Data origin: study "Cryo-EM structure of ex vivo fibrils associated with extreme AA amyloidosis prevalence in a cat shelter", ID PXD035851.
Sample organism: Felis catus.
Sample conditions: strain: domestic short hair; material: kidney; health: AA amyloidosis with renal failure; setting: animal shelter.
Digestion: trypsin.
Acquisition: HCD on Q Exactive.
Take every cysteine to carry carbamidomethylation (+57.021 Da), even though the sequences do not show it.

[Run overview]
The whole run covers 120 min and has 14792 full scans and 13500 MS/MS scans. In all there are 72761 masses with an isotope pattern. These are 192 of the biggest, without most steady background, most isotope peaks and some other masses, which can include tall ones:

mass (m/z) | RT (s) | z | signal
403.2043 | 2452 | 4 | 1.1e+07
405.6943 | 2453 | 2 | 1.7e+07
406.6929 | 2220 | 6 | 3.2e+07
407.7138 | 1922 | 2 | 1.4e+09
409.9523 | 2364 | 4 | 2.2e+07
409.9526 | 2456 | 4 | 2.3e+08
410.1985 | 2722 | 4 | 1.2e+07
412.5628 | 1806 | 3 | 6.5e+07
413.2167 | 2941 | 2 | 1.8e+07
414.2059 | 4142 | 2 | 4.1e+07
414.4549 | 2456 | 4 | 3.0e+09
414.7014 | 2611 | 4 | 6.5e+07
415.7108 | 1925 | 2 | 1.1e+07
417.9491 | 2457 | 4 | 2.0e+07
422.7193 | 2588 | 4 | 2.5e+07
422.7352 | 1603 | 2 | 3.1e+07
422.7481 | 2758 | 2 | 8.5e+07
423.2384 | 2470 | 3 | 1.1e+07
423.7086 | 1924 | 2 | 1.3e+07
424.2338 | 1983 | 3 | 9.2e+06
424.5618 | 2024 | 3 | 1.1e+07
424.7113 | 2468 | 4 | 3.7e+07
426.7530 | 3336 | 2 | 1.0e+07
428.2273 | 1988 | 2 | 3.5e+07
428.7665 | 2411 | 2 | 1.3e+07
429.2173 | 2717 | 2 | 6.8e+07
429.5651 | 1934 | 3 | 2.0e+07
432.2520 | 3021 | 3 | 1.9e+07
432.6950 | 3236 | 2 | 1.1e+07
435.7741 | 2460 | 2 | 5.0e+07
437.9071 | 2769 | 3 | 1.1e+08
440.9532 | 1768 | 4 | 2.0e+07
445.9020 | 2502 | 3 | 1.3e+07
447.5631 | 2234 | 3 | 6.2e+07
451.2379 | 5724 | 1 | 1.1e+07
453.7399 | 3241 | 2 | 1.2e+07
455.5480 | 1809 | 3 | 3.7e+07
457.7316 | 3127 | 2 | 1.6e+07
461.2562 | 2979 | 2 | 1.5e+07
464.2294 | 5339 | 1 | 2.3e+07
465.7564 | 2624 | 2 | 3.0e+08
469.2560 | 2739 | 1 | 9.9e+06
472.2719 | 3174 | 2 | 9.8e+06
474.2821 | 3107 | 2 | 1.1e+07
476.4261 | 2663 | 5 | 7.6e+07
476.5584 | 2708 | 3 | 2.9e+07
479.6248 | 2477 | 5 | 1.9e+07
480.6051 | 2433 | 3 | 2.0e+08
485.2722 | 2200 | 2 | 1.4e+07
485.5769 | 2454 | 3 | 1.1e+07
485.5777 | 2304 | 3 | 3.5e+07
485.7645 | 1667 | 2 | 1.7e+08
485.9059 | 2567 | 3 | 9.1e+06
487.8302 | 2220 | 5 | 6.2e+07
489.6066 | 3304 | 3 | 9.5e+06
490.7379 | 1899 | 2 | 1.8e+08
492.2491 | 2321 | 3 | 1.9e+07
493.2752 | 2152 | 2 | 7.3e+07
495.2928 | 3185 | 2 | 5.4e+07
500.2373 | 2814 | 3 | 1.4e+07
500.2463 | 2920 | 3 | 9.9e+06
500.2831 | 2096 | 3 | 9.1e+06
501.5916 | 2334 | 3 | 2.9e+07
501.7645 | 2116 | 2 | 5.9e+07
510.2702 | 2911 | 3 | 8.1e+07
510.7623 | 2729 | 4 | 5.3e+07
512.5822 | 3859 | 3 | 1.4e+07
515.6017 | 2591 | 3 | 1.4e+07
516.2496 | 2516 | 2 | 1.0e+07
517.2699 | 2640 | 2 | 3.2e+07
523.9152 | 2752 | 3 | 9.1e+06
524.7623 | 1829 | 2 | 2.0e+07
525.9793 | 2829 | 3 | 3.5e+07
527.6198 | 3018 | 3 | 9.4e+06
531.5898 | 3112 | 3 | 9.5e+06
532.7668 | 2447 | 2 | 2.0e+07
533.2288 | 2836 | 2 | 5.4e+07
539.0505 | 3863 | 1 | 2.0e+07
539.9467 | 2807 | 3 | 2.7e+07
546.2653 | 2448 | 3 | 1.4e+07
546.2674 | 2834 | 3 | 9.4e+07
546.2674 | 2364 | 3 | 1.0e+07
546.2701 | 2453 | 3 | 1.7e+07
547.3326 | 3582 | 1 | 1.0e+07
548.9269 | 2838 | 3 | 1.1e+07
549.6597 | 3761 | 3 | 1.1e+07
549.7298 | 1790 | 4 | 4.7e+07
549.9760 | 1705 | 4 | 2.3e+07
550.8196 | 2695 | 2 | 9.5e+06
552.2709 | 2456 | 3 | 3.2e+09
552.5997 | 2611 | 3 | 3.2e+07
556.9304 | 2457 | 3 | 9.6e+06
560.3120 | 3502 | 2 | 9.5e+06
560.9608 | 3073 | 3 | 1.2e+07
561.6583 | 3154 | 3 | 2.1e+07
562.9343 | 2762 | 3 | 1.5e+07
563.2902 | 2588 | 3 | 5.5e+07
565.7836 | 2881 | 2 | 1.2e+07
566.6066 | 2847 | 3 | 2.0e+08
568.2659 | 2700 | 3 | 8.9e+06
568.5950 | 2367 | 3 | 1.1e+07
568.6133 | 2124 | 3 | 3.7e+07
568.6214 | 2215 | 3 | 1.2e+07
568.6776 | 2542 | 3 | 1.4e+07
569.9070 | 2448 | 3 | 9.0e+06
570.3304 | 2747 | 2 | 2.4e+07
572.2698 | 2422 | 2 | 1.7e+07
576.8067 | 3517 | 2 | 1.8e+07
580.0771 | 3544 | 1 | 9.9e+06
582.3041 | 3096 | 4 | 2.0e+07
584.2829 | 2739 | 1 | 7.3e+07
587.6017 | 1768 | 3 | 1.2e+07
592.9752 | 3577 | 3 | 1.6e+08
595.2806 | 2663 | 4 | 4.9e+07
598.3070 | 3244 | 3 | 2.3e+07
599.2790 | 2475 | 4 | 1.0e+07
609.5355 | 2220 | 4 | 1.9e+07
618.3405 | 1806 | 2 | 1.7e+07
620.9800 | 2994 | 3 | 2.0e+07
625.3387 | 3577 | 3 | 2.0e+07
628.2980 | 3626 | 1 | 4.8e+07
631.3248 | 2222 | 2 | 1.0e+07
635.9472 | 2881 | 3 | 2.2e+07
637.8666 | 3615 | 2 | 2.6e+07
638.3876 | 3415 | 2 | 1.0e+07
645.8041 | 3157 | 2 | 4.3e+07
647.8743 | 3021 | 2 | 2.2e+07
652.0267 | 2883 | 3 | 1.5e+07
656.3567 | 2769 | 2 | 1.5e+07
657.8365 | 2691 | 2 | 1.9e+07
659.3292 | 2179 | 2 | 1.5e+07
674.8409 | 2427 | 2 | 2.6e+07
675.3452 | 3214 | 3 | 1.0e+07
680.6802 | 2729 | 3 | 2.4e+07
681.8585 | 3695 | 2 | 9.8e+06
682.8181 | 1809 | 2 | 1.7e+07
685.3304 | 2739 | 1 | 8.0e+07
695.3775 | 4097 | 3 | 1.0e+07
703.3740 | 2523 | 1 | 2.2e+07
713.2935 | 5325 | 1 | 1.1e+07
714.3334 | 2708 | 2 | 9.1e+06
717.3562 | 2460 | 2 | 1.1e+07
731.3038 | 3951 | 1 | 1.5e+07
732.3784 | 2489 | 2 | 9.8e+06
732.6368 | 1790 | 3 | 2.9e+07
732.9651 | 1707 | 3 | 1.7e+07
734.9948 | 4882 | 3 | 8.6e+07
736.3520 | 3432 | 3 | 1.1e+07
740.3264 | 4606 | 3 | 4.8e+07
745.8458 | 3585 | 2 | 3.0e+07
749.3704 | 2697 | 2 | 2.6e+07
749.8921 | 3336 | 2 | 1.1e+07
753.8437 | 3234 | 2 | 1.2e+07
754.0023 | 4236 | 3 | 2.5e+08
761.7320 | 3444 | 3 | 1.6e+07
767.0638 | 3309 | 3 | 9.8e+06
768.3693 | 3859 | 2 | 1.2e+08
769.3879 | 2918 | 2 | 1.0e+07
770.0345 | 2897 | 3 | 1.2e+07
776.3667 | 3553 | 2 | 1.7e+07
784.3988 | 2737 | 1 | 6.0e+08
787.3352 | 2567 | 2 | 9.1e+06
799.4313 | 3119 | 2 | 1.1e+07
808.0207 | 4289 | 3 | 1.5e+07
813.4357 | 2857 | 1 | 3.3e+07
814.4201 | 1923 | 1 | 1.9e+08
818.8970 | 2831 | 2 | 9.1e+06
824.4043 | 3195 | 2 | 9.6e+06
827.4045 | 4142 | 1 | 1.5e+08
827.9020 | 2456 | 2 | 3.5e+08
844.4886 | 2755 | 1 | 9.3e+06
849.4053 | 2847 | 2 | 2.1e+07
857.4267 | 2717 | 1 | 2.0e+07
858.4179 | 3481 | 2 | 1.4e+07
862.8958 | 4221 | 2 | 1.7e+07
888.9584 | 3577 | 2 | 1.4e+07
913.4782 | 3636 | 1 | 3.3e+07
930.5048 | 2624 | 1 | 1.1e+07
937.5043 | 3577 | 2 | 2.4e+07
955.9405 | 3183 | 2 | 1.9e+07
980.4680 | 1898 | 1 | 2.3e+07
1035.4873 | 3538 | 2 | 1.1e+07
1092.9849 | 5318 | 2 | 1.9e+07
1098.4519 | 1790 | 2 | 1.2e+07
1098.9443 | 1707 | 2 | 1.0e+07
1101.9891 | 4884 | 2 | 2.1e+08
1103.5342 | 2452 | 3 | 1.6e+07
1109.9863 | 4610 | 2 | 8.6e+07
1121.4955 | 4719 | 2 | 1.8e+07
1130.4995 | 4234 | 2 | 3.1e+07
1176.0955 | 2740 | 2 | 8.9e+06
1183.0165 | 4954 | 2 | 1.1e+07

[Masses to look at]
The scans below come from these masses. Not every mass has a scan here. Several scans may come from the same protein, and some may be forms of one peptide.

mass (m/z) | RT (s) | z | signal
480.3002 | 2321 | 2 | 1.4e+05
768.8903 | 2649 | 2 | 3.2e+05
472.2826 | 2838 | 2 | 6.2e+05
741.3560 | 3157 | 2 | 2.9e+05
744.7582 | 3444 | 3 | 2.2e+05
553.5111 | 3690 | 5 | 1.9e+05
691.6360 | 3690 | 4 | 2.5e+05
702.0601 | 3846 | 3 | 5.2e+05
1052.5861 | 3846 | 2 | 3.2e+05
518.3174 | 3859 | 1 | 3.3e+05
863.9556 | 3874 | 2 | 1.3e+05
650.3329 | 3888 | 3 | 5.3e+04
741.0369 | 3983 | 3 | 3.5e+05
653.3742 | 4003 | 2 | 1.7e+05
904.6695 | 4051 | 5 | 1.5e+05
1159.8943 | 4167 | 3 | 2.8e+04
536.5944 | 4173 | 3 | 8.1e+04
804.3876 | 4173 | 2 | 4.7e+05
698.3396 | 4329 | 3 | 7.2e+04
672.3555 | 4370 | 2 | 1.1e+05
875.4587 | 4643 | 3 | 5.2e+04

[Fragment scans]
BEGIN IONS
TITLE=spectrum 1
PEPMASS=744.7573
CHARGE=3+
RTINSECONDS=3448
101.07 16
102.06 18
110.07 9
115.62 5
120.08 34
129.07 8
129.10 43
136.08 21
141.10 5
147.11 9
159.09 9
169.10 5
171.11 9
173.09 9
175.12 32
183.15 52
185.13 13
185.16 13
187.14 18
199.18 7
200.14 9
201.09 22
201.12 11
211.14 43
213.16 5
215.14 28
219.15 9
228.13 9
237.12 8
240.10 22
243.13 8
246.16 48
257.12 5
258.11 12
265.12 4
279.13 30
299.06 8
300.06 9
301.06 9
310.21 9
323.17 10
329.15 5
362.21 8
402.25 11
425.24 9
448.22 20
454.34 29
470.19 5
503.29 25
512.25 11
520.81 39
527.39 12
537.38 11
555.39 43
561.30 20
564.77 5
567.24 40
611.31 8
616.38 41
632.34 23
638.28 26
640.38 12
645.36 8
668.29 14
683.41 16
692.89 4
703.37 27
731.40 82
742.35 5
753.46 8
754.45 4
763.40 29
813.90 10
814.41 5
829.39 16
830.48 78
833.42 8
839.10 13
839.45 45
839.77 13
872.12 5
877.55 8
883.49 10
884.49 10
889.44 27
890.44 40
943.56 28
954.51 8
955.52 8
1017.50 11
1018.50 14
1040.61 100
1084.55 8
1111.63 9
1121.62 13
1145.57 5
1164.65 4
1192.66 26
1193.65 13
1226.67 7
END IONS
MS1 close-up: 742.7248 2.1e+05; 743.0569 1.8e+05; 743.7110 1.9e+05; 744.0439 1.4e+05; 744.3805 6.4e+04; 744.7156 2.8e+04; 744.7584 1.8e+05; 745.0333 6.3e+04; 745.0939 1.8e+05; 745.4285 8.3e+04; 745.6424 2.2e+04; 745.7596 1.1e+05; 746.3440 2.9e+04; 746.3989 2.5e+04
Best match: KILVTPPQEDAPLVDITNIR
Est. probability: 99%
Close rivals: none found
From: Transketolase (TKT, A0ABI7YVR3)
Annotated peaks: 175.12 y1+, 402.25 y3+, 503.29 y4+, 616.38 y5+, 731.40 y6+, 830.48 y7+, 943.56 y8+, 1040.61 y9+, 520.81 y9++, 1226.67 y11+, 839.45 y15++, 454.34 b4+, 555.39 b5+, 877.55 b8+, 1121.62 b10+, 1192.66 b11+, 645.36 b12++, 537.38 b5-H2O+, 692.89 b13-H2O++, 527.39 a5+, 310.21 internal PLV, 323.17 internal PPQ, 425.24 internal PLVD, 470.19 internal PQED, 567.24 internal PPQED, 638.28 internal PPQEDA, 101.07 immonium Q, 102.06 immonium E

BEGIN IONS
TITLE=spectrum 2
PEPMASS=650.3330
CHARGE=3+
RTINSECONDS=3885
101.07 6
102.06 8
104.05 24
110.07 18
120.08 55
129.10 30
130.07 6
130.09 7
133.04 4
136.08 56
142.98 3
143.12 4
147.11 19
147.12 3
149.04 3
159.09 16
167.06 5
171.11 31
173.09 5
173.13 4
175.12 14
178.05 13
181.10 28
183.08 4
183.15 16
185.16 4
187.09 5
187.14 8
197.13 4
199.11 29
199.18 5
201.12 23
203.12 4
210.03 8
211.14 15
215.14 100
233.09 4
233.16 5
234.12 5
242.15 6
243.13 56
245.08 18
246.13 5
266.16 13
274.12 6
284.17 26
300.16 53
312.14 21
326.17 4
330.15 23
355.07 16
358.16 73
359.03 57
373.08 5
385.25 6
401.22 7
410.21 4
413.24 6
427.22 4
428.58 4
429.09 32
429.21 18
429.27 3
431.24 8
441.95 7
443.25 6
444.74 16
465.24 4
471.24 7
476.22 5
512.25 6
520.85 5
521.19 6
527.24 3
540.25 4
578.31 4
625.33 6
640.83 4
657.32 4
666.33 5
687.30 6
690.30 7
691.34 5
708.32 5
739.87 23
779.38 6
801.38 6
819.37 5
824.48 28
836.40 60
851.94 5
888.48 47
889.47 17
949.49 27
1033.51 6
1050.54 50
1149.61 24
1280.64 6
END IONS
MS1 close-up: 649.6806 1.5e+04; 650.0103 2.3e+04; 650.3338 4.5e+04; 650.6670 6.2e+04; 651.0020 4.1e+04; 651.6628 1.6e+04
Best match: IEDLPTMVTLGNSFFHK
Est. probability: 99%
Close rivals: none found
From: von Willebrand factor (VWF, A0ABI7ZWC1)
Annotated peaks: 147.11 y1+, 284.17 y2+, 431.24 y3+, 578.31 y4+, 779.38 y6+, 836.40 y7+, 949.49 y8+, 1050.54 y9+, 1149.61 y10+, 1280.64 y11+, 640.83 y11++, 691.34 y12++, 739.87 y13++, 243.13 b2+, 358.16 b3+, 471.24 b4+, 129.10 y1-H2O+, 130.09 y1-NH3+, 266.16 y2-H2O+, 819.37 y7-NH3+, 1033.51 y9-NH3+, 215.14 a2+, 443.25 a4+, 143.12 internal LG-CO, 171.11 internal LG, 173.13 internal VT-CO, 181.10 internal PT-H2O, 183.15 internal LP-CO, 199.11 internal PT, 201.12 internal VT, 211.14 internal LP, 233.09 internal TM, 245.08 internal ED, 312.14 internal PTM-H2O, 326.17 internal DLP, 330.15 internal PTM, 427.22 internal DLPT, 429.21 internal PTMV, 102.06 immonium E, 104.05 immonium M, 110.07 immonium H, 120.08 immonium F

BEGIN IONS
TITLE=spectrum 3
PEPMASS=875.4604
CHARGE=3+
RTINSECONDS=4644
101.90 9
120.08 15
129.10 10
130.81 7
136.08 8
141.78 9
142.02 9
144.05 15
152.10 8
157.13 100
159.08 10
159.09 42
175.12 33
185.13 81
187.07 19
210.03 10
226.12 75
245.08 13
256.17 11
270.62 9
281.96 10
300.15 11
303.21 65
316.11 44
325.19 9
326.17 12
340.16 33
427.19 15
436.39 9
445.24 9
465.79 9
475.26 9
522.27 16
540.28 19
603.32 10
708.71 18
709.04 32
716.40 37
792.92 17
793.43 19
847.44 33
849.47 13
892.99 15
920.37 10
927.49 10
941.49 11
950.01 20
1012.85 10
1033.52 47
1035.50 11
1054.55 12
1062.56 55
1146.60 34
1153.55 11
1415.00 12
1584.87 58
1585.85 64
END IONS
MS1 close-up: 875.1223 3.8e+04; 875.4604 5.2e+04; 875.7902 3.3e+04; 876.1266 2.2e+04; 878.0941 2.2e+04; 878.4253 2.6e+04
Best match: ALADEPQNSLPDIIIWMLQGDKR via the M+1 peak
Est. probability: 99%
Close rivals: none found
From: C2 domain-containing protein (DYSF, A0ABI7XT33)
Annotated peaks: 175.12 y1+, 303.21 y2+, 475.26 y4+, 603.32 y5+, 716.40 y6+, 847.44 y7+, 1033.52 y8+, 1146.60 y9+, 1584.87 y13+, 792.92 y13++, 849.47 y14++, 892.99 y15++, 950.01 y16++, 1062.56 y18++, 185.13 b2+, 256.17 b3+, 941.49 y16-NH3++, 157.13 a2+, 159.08 internal AD-CO, 187.07 internal AD, 226.12 internal PQ, 245.08 internal DE, 300.15 internal LAD, 316.11 internal ADE, 326.17 internal LPD, 340.16 internal PQN, 427.19 internal PQNS, 159.09 immonium W

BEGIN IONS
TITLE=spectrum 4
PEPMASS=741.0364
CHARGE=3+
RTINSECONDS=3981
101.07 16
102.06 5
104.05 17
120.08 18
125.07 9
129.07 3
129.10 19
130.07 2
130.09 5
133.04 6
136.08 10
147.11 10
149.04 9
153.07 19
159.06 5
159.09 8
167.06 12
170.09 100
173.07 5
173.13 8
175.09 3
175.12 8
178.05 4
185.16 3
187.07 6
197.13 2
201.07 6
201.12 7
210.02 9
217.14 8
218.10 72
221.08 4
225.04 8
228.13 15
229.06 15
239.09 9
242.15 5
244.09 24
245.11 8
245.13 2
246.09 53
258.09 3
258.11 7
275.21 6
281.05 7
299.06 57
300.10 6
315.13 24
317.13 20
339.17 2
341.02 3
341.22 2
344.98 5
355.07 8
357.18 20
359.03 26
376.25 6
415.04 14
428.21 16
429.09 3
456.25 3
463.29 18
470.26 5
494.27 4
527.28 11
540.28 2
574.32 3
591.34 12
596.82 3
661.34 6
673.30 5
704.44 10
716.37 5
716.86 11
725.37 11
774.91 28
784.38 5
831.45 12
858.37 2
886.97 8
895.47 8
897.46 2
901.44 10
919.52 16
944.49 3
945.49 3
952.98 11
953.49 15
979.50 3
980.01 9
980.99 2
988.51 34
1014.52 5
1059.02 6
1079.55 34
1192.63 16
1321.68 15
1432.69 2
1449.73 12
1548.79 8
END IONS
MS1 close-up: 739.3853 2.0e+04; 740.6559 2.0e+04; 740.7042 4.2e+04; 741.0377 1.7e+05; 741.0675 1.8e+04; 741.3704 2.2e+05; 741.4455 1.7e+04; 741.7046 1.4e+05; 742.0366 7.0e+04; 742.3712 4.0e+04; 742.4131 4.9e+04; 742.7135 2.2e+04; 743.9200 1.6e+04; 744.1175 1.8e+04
Best match: NMADQIVQEICSQIQSTKK
Est. probability: 99%
Close rivals: none found
From: Transketolase (TKT, A0ABI7YVR3)
Annotated peaks: 147.11 y1+, 275.21 y2+, 376.25 y3+, 463.29 y4+, 591.34 y5+, 704.44 y6+, 919.52 y8+, 1079.55 y9+, 540.28 y9++, 1192.63 y10+, 596.82 y10++, 1321.68 y11+, 661.34 y11++, 1449.73 y12+, 725.37 y12++, 1548.79 y13+, 774.91 y13++, 831.45 y14++, 895.47 y15++, 952.98 y16++, 988.51 y17++, 246.09 b2+, 317.13 b3+, 673.30 b6+, 129.10 y1-H2O+, 130.09 y1-NH3+, 574.32 y5-NH3+, 1432.69 y12-NH3+, 716.37 y12-H2O++, 716.86 y12-NH3++, 886.97 y15-NH3++, 944.49 y16-NH3++, 979.50 y17-H2O++, 980.01 y17-NH3++, 229.06 b2-NH3+, 300.10 b3-NH3+, 218.10 a2+, 187.07 internal AD, 228.13 internal VQ, 242.15 internal QI, 244.09 internal DQ, 258.11 internal QE, 315.13 internal ADQ, 341.22 internal QIV, 357.18 internal DQI, 428.21 internal ADQI, 470.26 internal IVQE, 101.07 immonium Q, 102.06 immonium E, 104.05 immonium M, 133.04 immonium C(cam), 953.49 y16++ 13C

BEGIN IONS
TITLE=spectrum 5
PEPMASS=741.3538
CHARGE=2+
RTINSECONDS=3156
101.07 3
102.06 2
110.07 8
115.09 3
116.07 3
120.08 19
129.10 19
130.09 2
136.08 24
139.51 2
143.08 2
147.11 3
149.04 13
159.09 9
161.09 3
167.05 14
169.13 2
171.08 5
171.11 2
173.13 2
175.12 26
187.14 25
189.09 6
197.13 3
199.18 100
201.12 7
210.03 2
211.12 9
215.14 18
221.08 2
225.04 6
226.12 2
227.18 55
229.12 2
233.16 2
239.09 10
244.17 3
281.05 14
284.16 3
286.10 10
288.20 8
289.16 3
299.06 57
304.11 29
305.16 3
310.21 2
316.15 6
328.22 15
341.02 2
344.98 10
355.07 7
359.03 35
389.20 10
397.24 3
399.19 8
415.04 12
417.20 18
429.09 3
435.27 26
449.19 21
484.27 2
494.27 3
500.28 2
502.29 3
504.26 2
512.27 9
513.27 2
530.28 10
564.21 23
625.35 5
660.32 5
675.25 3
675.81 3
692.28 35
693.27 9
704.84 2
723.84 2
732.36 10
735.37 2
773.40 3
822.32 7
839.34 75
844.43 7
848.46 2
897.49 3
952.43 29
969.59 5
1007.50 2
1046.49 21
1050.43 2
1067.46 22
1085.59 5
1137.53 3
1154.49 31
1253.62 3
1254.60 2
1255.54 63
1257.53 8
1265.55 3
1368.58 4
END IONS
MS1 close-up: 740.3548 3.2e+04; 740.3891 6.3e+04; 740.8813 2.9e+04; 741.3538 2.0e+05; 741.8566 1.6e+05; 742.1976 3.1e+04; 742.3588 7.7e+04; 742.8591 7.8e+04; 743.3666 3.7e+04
Best match: ILTSDIFQDCNR
Est. probability: 99%
Close rivals: none found
From: von Willebrand factor (VWF, A0ABI7ZWC1)
Annotated peaks: 175.12 y1+, 289.16 y2+, 449.19 y3+, 564.21 y4+, 692.28 y5+, 839.34 y6+, 952.43 y7+, 1067.46 y8+, 1154.49 y9+, 1255.54 y10+, 227.18 b2+, 328.22 b3+, 530.28 b5+, 675.25 y5-NH3+, 822.32 y6-NH3+, 1050.43 y8-NH3+, 675.81 y11-H2O++, 310.21 b3-H2O+, 397.24 b4-H2O+, 512.27 b5-H2O+, 625.35 b6-H2O+, 199.18 a2+, 502.29 a5+, 161.09 internal TS-CO, 171.08 internal TS-H2O, 187.14 internal LT-CO, 189.09 internal TS, 197.13 internal LT-H2O, 201.12 internal DI-CO, 215.14 internal LT, 229.12 internal DI, 286.10 internal TSD-H2O, 304.11 internal TSD, 316.15 internal SDI, 417.20 internal LTSD, 101.07 immonium Q, 120.08 immonium F

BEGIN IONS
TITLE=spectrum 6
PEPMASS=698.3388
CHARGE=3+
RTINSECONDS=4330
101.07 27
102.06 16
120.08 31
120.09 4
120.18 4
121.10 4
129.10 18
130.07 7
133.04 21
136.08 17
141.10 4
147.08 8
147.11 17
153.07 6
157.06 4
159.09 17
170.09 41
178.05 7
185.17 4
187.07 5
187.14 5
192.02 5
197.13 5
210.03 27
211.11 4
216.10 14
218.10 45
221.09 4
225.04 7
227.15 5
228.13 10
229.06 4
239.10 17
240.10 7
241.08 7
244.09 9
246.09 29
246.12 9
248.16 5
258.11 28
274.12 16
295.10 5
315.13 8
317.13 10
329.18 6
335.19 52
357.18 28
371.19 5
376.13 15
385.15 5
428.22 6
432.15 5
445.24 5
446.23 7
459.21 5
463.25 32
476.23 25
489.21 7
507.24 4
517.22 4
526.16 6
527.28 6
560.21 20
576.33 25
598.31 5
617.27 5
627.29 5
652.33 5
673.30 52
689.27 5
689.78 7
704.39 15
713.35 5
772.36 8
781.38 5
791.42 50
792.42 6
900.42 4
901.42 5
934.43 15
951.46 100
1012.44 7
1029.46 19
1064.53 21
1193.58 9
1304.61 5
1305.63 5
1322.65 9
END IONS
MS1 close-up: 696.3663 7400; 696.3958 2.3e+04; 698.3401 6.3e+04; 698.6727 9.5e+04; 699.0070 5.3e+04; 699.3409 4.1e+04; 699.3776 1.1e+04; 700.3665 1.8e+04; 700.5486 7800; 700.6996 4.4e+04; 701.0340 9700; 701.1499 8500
Compared with scan 4, the neutral mass is about 128.09 Da lighter. The peaks in common include scan 4's b2+, b3+, b6+ and y1+. Moved by the same mass: scan 4's y3+ to 248.16 (y2+ here), y4+ to 335.19 (y3+ here), y5+ to 463.25 (y4+ here), y6+ to 576.33 (y5+ here), y8+ to 791.42 (y7+ here).
Best match: NMADQIVQEICSQIQSTK
Est. probability: 99%
Close rivals: none found
From: Transketolase (TKT, A0ABI7YVR3)
Annotated peaks: 147.11 y1+, 248.16 y2+, 335.19 y3+, 463.25 y4+, 576.33 y5+, 704.39 y6+, 791.42 y7+, 951.46 y8+, 476.23 y8++, 1064.53 y9+, 1193.58 y10+, 246.09 b2+, 317.13 b3+, 432.15 b4+, 560.21 b5+, 673.30 b6+, 772.36 b7+, 900.42 b8+, 1029.46 b9+, 129.10 y1-H2O+, 159.09 y3-H2O++, 445.24 y4-H2O+, 446.23 y4-NH3+, 934.43 y8-NH3+, 1304.61 y11-NH3+, 652.33 y11-H2O++, 229.06 b2-NH3+, 1012.44 b9-NH3+, 218.10 a2+, 187.07 internal AD, 216.10 internal SQ, 228.13 internal VQ, 240.10 internal QE-H2O, 244.09 internal DQ, 258.11 internal QE, 315.13 internal ADQ, 329.18 internal SQI, 357.18 internal DQI, 371.19 internal QEI, 376.13 internal CSQ, 428.22 internal ADQI, 489.21 internal ICSQ, 101.07 immonium Q, 102.06 immonium E, 133.04 immonium C(cam), 901.42 b8+ 13C

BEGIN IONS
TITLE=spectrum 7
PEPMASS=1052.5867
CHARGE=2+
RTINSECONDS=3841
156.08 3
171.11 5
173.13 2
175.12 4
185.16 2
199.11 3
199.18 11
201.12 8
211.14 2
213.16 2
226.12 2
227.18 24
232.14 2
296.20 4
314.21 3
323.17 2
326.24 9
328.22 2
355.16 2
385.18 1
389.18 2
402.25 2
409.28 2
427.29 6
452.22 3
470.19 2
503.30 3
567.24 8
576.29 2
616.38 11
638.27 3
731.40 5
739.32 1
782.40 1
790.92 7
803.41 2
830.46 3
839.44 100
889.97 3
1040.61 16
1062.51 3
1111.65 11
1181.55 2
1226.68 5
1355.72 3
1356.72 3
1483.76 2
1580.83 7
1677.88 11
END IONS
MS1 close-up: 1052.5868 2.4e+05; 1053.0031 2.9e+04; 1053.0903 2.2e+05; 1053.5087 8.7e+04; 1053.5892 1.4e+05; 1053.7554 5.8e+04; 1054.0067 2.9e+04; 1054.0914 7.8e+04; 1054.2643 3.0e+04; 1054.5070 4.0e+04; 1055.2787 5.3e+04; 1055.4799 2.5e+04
Against scan 1, the neutral mass is about 128.09 Da lighter. The peaks in common include that scan's y1+, y3+, y4+, y5+, y6+, y9+, y11+ and y15++. Moved by the same mass: scan 1's b4+ to 326.24 (b3+ here), b5+ to 427.29 (b4+ here).
Best match: ILVTPPQEDAPLVDITNIR
Est. probability: 99%
Close rivals: none found
From: Transketolase (TKT, A0ABI7YVR3)
Annotated peaks: 175.12 y1+, 402.25 y3+, 503.30 y4+, 616.38 y5+, 731.40 y6+, 1040.61 y9+, 1111.65 y10+, 1226.68 y11+, 1355.72 y12+, 1580.83 y14+, 790.92 y14++, 1677.88 y15+, 839.44 y15++, 889.97 y16++, 227.18 b2+, 326.24 b3+, 427.29 b4+, 782.40 y14-NH3++, 409.28 b4-H2O+, 199.18 a2+, 171.11 internal TP-CO, 173.13 internal VT-CO, 185.16 internal LV-CO, 199.11 internal TP, 201.12 internal VT, 211.14 internal PL, 213.16 internal LV, 226.12 internal PQ, 296.20 internal LVT-H2O, 314.21 internal LVT, 323.17 internal PPQ, 355.16 internal PQE, 452.22 internal PPQE, 470.19 internal PQED, 567.24 internal PPQED, 638.27 internal PPQEDA, 1356.72 y12+ 13C

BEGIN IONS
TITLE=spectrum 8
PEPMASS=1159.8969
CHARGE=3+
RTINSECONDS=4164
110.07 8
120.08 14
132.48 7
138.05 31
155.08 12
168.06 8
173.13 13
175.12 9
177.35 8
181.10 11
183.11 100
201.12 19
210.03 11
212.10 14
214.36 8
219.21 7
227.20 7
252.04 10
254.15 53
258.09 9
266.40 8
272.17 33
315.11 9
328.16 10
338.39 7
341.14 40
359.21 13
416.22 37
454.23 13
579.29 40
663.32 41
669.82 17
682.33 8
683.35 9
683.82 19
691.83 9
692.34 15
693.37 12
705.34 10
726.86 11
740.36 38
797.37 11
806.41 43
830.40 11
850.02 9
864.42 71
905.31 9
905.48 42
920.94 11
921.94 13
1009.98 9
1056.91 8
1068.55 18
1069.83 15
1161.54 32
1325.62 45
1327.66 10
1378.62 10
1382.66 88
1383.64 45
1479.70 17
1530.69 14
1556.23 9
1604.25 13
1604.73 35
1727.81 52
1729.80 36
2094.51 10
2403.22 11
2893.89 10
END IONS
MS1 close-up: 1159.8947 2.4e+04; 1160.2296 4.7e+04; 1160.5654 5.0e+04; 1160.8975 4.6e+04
Best match: ISAPGGEIEVDDHLGFLPTFGPCYVNLYGSPR
Est. probability: 90%
Close rivals: none found
From: C2 domain-containing protein (DYSF, A0ABI7XT33)
Annotated peaks: 175.12 y1+, 272.17 y2+, 359.21 y3+, 416.22 y4+, 579.29 y5+, 806.41 y7+, 905.48 y8+, 1068.55 y9+, 1325.62 y11+, 663.32 y11++, 1382.66 y12+, 691.83 y12++, 1727.81 y15+, 864.42 y15++, 920.94 y16++, 201.12 b2+, 183.11 b2-H2O+, 254.15 b3-H2O+, 1327.66 b25-H2O++, 173.13 a2+, 155.08 internal PG, 212.10 internal PGG, 258.09 internal PC, 315.11 internal GPC, 341.14 internal PGGE, 454.23 internal PGGEI, 110.07 immonium H, 120.08 immonium F

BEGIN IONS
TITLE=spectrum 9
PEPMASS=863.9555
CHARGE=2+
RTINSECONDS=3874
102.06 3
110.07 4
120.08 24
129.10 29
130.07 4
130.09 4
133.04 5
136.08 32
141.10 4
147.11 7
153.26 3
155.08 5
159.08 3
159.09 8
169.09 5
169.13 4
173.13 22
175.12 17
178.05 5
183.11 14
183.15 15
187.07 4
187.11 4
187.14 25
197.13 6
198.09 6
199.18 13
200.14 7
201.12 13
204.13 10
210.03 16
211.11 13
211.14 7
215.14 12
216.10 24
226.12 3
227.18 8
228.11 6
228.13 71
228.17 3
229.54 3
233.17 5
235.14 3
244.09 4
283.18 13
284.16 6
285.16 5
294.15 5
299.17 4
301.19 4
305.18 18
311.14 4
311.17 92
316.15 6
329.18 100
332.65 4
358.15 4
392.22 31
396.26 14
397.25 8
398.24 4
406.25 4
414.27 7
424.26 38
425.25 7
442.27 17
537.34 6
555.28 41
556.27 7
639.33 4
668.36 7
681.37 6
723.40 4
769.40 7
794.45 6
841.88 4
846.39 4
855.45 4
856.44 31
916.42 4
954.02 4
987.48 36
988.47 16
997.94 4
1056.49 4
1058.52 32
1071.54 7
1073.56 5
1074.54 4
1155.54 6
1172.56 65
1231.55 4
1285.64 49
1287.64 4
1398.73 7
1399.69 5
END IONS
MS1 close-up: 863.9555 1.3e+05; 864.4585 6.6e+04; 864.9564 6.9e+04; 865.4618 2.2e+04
Best match: LNTILNAMSTIYSTGK
Est. probability: 99%
Close rivals: none found
From: Angiotensin-converting enzyme 2 (ACE2, Q56H28)
Annotated peaks: 147.11 y1+, 204.13 y2+, 305.18 y3+, 392.22 y4+, 555.28 y5+, 668.36 y6+, 856.44 y8+, 987.48 y9+, 1058.52 y10+, 1172.56 y11+, 1285.64 y12+, 1398.73 y13+, 228.13 b2+, 329.18 b3+, 442.27 b4+, 129.10 y1-H2O+, 130.09 y1-NH3+, 187.11 y2-NH3+, 1155.54 y11-NH3+, 211.11 b2-NH3+, 311.17 b3-H2O+, 424.26 b4-H2O+, 537.34 b5-H2O+, 723.40 b7-NH3+, 200.14 a2+, 301.19 a3+, 414.27 a4+, 159.08 internal TG, 187.14 internal TI-CO, 197.13 internal TI-H2O, 198.09 internal NT-H2O, 199.18 internal IL-CO, 215.14 internal TI, 216.10 internal NT, 227.18 internal IL, 299.17 internal LNA, 136.08 immonium Y

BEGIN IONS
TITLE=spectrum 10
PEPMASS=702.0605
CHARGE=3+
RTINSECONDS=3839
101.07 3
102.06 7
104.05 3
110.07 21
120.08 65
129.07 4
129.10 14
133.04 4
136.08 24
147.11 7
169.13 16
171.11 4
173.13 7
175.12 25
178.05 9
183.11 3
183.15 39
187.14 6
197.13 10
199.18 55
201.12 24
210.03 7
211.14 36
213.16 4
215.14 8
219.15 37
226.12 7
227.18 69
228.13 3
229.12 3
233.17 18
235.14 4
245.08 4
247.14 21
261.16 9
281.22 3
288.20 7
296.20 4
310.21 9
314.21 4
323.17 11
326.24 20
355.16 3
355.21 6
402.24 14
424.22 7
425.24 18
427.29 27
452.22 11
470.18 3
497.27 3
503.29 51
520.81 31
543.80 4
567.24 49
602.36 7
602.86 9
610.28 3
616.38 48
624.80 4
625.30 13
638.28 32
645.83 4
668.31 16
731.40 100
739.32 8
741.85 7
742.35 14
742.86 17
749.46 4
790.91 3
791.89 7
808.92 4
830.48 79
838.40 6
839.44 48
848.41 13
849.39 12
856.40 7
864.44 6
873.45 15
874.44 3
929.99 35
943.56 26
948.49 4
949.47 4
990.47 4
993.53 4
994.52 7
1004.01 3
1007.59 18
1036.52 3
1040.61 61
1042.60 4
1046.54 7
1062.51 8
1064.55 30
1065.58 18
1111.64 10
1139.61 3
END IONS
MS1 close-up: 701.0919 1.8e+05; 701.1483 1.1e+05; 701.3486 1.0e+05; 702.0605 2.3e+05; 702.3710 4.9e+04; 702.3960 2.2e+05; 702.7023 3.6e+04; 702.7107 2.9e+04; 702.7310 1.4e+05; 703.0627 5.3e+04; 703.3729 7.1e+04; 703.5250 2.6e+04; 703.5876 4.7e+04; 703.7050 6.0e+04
The same neutral mass as scan 7, in a different charge state and at about the same time. The peaks in common include that scan's y3+, y4+, y5+, y6+, y9+, y10+, y14++ and y15++.
Best match: ILVTPPQEDAPLVDITNIR
Est. probability: 99%
Close rivals: none found
From: Transketolase (TKT, A0ABI7YVR3)
Annotated peaks: 175.12 y1+, 288.20 y2+, 402.24 y3+, 503.29 y4+, 616.38 y5+, 731.40 y6+, 830.48 y7+, 943.56 y8+, 1040.61 y9+, 520.81 y9++, 1111.64 y10+, 790.91 y14++, 839.44 y15++, 227.18 b2+, 326.24 b3+, 427.29 b4+, 749.46 b7+, 993.53 b9+, 1064.55 b10+, 1046.54 b10-H2O+, 199.18 a2+, 173.13 internal VT-CO, 183.11 internal VT-H2O, 183.15 internal PL-CO, 187.14 internal IT-CO, 197.13 internal IT-H2O, 201.12 internal VT, 211.14 internal PL, 213.16 internal LV, 215.14 internal IT, 226.12 internal PQ, 228.13 internal NI, 229.12 internal DI, 245.08 internal ED, 296.20 internal LVT-H2O, 310.21 internal PLV, 314.21 internal LVT, 323.17 internal PPQ, 355.16 internal PQE, 424.22 internal TPPQ, 567.24 internal PPQED, 638.28 internal PPQEDA, 101.07 immonium Q, 102.06 immonium E

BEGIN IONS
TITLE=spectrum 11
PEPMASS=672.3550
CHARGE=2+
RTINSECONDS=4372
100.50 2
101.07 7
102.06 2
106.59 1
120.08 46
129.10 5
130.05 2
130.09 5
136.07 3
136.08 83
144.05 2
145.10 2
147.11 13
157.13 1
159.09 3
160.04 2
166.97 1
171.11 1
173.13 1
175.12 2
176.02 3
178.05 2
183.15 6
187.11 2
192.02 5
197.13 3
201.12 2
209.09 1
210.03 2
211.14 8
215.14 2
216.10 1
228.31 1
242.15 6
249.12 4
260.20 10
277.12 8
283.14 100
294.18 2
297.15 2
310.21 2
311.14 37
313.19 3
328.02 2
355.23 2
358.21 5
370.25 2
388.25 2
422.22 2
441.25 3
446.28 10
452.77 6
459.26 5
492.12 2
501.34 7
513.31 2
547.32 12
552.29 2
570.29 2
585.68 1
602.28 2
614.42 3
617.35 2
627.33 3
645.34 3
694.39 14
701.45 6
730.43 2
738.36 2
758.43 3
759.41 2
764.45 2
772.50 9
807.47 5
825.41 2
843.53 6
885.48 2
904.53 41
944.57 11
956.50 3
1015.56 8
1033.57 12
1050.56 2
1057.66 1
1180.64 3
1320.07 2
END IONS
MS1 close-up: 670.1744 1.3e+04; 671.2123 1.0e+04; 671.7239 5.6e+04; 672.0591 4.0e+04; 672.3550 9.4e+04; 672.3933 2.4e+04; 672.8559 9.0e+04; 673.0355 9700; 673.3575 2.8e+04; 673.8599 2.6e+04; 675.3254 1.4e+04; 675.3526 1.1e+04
Best match: YFEPLFTWLK
Est. probability: 99%
Close rivals: none found
From: Angiotensin-converting enzyme 2 (ACE2, Q56H28)
Annotated peaks: 147.11 y1+, 260.20 y2+, 446.28 y3+, 547.32 y4+, 694.39 y5+, 807.47 y6+, 904.53 y7+, 452.77 y7++, 1033.57 y8+, 1180.64 y9+, 311.14 b2+, 129.10 y1-H2O+, 130.09 y1-NH3+, 1015.56 y8-H2O+, 283.14 a2+, 183.15 internal PL-CO, 211.14 internal PL, 249.12 internal FT, 277.12 internal FE, 358.21 internal PLF, 459.26 internal PLFT, 645.34 internal PLFTW, 102.06 immonium E, 120.08 immonium F, 136.08 immonium Y, 159.09 immonium W

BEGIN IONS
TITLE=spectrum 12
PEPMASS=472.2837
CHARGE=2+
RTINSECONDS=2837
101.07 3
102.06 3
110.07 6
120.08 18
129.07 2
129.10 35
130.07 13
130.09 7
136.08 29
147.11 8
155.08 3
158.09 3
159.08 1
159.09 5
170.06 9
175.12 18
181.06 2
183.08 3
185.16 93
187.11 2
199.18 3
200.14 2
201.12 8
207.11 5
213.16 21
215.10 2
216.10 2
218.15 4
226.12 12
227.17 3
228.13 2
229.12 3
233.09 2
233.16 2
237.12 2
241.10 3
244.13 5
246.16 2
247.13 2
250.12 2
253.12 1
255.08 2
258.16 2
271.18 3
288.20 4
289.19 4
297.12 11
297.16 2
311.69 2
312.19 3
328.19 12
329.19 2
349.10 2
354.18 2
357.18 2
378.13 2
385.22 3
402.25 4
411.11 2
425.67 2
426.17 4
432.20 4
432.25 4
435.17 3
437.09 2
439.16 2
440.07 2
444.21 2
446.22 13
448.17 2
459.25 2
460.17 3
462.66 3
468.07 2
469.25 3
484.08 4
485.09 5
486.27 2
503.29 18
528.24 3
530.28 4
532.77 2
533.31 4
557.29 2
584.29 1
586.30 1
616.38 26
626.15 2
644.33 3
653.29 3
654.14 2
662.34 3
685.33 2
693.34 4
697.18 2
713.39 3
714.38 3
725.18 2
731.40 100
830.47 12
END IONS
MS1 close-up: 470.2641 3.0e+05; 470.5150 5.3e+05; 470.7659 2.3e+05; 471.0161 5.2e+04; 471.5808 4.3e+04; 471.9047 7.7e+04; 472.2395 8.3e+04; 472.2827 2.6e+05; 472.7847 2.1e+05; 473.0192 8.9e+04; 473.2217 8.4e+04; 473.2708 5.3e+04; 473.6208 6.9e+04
Against scan 7, this peptide measures about 1160.61 Da lighter. Recurring here: that scan's y1+, y3+, y4+, y5+ and y6+.
Best match: LVDITNIR
Est. probability: 99%
Close rivals: none found
From: Transketolase (TKT, A0ABI7YVR3)
Annotated peaks: 175.12 y1+, 288.20 y2+, 402.25 y3+, 503.29 y4+, 616.38 y5+, 731.40 y6+, 830.47 y7+, 213.16 b2+, 328.19 b3+, 158.09 y1-NH3+, 271.18 y2-NH3+, 385.22 y3-NH3+, 486.27 y4-NH3+, 713.39 y6-H2O+, 714.38 y6-NH3+, 185.16 a2+, 187.11 internal VD-CO, 200.14 internal NI-CO, 201.12 internal DI-CO, 215.10 internal VD, 216.10 internal TN, 228.13 internal NI, 229.12 internal DI, 444.21 internal DITN

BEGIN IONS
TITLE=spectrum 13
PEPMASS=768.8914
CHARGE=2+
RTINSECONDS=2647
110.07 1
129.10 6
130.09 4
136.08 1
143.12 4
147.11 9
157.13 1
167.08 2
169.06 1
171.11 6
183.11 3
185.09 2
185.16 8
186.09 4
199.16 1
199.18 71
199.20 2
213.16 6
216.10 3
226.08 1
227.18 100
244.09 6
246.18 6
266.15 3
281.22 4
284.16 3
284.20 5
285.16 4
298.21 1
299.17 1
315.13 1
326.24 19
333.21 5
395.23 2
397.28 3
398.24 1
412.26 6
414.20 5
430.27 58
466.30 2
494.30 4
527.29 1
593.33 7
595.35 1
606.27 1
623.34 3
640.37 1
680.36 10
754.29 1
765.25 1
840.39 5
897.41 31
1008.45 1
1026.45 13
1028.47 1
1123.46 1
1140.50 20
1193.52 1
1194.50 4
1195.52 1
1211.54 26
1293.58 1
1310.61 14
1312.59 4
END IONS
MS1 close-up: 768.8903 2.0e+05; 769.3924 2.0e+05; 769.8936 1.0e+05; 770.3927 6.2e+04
Best match: ILVANEGCSYPSVK
Est. probability: 99%
Close rivals: none found
From: von Willebrand factor (VWF, A0ABI7ZWC1)
Annotated peaks: 147.11 y1+, 246.18 y2+, 333.21 y3+, 430.27 y4+, 593.33 y5+, 680.36 y6+, 840.39 y7+, 897.41 y8+, 1026.45 y9+, 1140.50 y10+, 1211.54 y11+, 606.27 y11++, 1310.61 y12+, 227.18 b2+, 326.24 b3+, 397.28 b4+, 640.37 b6+, 129.10 y1-H2O+, 130.09 y1-NH3+, 412.26 y4-H2O+, 1008.45 y9-H2O+, 1123.46 y10-NH3+, 1193.52 y11-H2O+, 1293.58 y12-NH3+, 494.30 b5-NH3+, 623.34 b6-NH3+, 199.18 a2+, 143.12 internal VA-CO, 167.08 internal PS-H2O, 171.11 internal VA, 185.09 internal PS, 185.16 internal LV-CO, 186.09 internal AN, 213.16 internal LV, 216.10 internal NE-CO, 226.08 internal NE-H2O, 244.09 internal NE, 266.15 internal PSV-H2O, 284.16 internal PSV, 284.20 internal LVA, 285.16 internal VAN, 315.13 internal ANE, 398.24 internal LVAN, 414.20 internal VANE, 136.08 immonium Y

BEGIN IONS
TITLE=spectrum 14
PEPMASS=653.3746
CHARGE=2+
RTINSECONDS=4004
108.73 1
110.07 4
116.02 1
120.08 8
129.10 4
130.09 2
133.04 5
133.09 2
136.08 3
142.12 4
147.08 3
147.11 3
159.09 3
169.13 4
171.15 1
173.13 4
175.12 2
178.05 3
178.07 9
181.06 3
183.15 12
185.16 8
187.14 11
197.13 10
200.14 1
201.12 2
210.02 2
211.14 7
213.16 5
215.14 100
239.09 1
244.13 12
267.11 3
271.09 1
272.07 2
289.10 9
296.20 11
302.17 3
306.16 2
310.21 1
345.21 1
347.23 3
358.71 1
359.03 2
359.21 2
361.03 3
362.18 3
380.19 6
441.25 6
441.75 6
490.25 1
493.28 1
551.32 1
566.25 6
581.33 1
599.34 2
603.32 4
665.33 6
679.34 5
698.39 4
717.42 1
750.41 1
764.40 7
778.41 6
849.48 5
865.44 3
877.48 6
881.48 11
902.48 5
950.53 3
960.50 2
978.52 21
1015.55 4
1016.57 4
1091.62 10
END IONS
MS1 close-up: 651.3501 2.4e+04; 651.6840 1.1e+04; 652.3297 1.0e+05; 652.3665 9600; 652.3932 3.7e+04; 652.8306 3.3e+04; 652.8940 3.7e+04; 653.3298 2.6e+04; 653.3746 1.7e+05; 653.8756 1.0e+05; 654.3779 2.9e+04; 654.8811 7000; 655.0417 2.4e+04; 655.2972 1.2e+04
Best match: ITVVDALHEIPV
Est. probability: 55%
Close rivals: anything else (prob. 45%)
From: Insulin like growth factor binding protein 7 (IGFBP7, A0ABI7VZ35), if the peptide is right
Annotated peaks: 215.14 b2+, 599.34 b6+, 849.48 b8+, 978.52 b9+, 1091.62 b10+, 310.21 y3-H2O+, 197.13 b2-H2O+, 296.20 b3-H2O+, 581.33 b6-H2O+, 187.14 a2+, 950.53 a9+, 173.13 internal TV-CO, 183.15 internal IP-CO, 201.12 internal TV, 211.14 internal IP, 267.11 internal HE, 362.18 internal LHE-H2O, 380.19 internal LHE, 493.28 internal LHEI, 110.07 immonium H

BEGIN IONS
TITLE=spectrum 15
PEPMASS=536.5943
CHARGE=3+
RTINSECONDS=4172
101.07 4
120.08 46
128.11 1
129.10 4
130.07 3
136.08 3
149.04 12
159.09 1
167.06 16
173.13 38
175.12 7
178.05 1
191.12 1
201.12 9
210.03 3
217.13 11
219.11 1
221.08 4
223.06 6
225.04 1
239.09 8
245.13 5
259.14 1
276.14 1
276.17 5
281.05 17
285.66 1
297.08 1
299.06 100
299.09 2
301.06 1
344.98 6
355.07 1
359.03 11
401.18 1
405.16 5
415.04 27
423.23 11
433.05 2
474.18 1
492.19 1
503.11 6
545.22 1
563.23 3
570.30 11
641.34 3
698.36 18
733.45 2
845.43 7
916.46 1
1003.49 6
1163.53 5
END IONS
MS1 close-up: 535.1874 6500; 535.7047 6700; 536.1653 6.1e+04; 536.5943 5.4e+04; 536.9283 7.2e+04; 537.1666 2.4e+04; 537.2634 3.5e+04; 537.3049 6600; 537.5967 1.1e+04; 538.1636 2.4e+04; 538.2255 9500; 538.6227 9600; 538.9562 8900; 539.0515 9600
Best match: TVPFCSAFGAFFTR
Est. probability: 99%
Close rivals: none found
From: Transketolase (TKT, A0ABI7YVR3)
Annotated peaks: 175.12 y1+, 276.17 y2+, 423.23 y3+, 570.30 y4+, 285.66 y4++, 641.34 y5+, 698.36 y6+, 845.43 y7+, 916.46 y8+, 1003.49 y9+, 1163.53 y10+, 201.12 b2+, 259.14 y2-NH3+, 173.13 a2+, 276.14 internal AFG, 405.16 internal PFC, 492.19 internal PFCS, 563.23 internal PFCSA, 120.08 immonium F

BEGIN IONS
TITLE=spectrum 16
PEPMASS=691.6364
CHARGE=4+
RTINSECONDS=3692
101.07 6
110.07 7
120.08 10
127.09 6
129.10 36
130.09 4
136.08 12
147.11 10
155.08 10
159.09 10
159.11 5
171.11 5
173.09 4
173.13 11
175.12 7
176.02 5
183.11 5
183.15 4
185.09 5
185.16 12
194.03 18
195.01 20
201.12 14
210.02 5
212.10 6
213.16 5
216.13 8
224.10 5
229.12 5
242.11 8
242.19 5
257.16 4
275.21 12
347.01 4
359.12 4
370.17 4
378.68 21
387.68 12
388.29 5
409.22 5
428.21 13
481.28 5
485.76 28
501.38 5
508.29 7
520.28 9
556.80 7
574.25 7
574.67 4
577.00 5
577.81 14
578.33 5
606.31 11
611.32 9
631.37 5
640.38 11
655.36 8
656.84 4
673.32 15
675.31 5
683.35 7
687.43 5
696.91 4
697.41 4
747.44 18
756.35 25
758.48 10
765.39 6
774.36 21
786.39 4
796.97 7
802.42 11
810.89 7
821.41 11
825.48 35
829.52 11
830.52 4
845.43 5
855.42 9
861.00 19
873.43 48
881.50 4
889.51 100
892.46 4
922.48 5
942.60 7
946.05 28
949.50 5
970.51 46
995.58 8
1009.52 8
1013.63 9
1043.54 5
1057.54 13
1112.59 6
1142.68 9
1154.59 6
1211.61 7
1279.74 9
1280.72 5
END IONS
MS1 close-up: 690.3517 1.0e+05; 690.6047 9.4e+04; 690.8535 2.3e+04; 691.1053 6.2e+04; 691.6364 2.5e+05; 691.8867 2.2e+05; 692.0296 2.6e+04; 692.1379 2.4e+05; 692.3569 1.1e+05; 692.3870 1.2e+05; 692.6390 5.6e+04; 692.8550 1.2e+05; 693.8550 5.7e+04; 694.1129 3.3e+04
Best match: SKDDQVTVIGAGVTLHEALAAADLLKK
Est. probability: 99%
Close rivals: none found
From: Transketolase (TKT, A0ABI7YVR3)
Annotated peaks: 147.11 y1+, 275.21 y2+, 388.29 y3+, 501.38 y4+, 687.43 y6+, 758.48 y7+, 829.52 y8+, 942.60 y9+, 1013.63 y10+, 1142.68 y11+, 1279.74 y12+, 640.38 y12++, 696.91 y13++, 747.44 y14++, 796.97 y15++, 825.48 y16++, 861.00 y17++, 889.51 y18++, 946.05 y19++, 995.58 y20++, 216.13 b2+, 574.25 b5+, 673.32 b6+, 774.36 b7+, 387.68 b7++, 873.43 b8+, 1043.54 b10+, 129.10 y1-H2O+, 130.09 y1-NH3+, 631.37 y12-H2O++, 756.35 b7-H2O+, 378.68 b7-H2O++, 855.42 b8-H2O+, 428.21 b8-H2O++, 802.42 b16-H2O++, 171.11 internal IG, 173.13 internal VT-CO, 183.11 internal VT-H2O, 185.16 internal VI-CO, 201.12 internal VT, 213.16 internal VI, 229.12 internal DL, 242.19 internal LK, 359.12 internal DDQ, 101.07 immonium Q, 110.07 immonium H, 697.41 y13++ 13C

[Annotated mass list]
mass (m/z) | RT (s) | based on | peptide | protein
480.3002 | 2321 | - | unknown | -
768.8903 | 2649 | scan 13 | ILVANEGCSYPSVK | VWF
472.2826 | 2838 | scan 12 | LVDITNIR | TKT
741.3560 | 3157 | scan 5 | ILTSDIFQDCNR | VWF
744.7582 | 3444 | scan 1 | KILVTPPQEDAPLVDITNIR | TKT
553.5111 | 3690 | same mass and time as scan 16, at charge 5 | SKDDQVTVIGAGVTLHEALAAADLLKK | TKT
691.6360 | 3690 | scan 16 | SKDDQVTVIGAGVTLHEALAAADLLKK | TKT
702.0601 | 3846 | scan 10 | ILVTPPQEDAPLVDITNIR | TKT
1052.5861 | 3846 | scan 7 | ILVTPPQEDAPLVDITNIR | TKT
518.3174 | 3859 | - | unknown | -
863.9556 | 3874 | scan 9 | LNTILNAMSTIYSTGK | ACE2
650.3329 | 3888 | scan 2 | IEDLPTMVTLGNSFFHK | VWF
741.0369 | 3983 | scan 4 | NMADQIVQEICSQIQSTKK | TKT
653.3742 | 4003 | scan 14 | ITVVDALHEIPV (uncertain) | IGFBP7, if the peptide is right
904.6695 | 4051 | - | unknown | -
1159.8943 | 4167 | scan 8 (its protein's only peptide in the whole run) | ISAPGGEIEVDDHLGFLPTFGPCYVNLYGSPR | DYSF (rests on one peptide)
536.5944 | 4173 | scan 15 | TVPFCSAFGAFFTR | TKT
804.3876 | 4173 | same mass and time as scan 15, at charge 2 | TVPFCSAFGAFFTR | TKT
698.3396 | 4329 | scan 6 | NMADQIVQEICSQIQSTK | TKT
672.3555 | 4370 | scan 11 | YFEPLFTWLK | ACE2
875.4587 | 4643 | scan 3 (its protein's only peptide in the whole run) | ALADEPQNSLPDIIIWMLQGDKR via the M+1 peak | DYSF (rests on one peptide)

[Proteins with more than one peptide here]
- Scans 1, 4, 6, 7, 10, 12, 15 and 16: 7 peptides of Transketolase (TKT, A0ABI7YVR3). These scans cover residues 328-365, 445-458 and 561-587 of its 686 residues.
- Scans 2, 5 and 13: 3 peptides of von Willebrand factor (VWF, A0ABI7ZWC1). These scans cover residues 978-991, 1133-1144 and 1925-1941 of its 2884 residues.
- Scans 3 and 8: 2 peptides of C2 domain-containing protein (DYSF, A0ABI7XT33). These scans cover residues 519-550 and 801-823 of its 2121 residues.
- Scans 9 and 11: 2 peptides of Angiotensin-converting enzyme 2 (ACE2, Q56H28). These scans cover residues 116-131 and 587-596 of its 805 residues.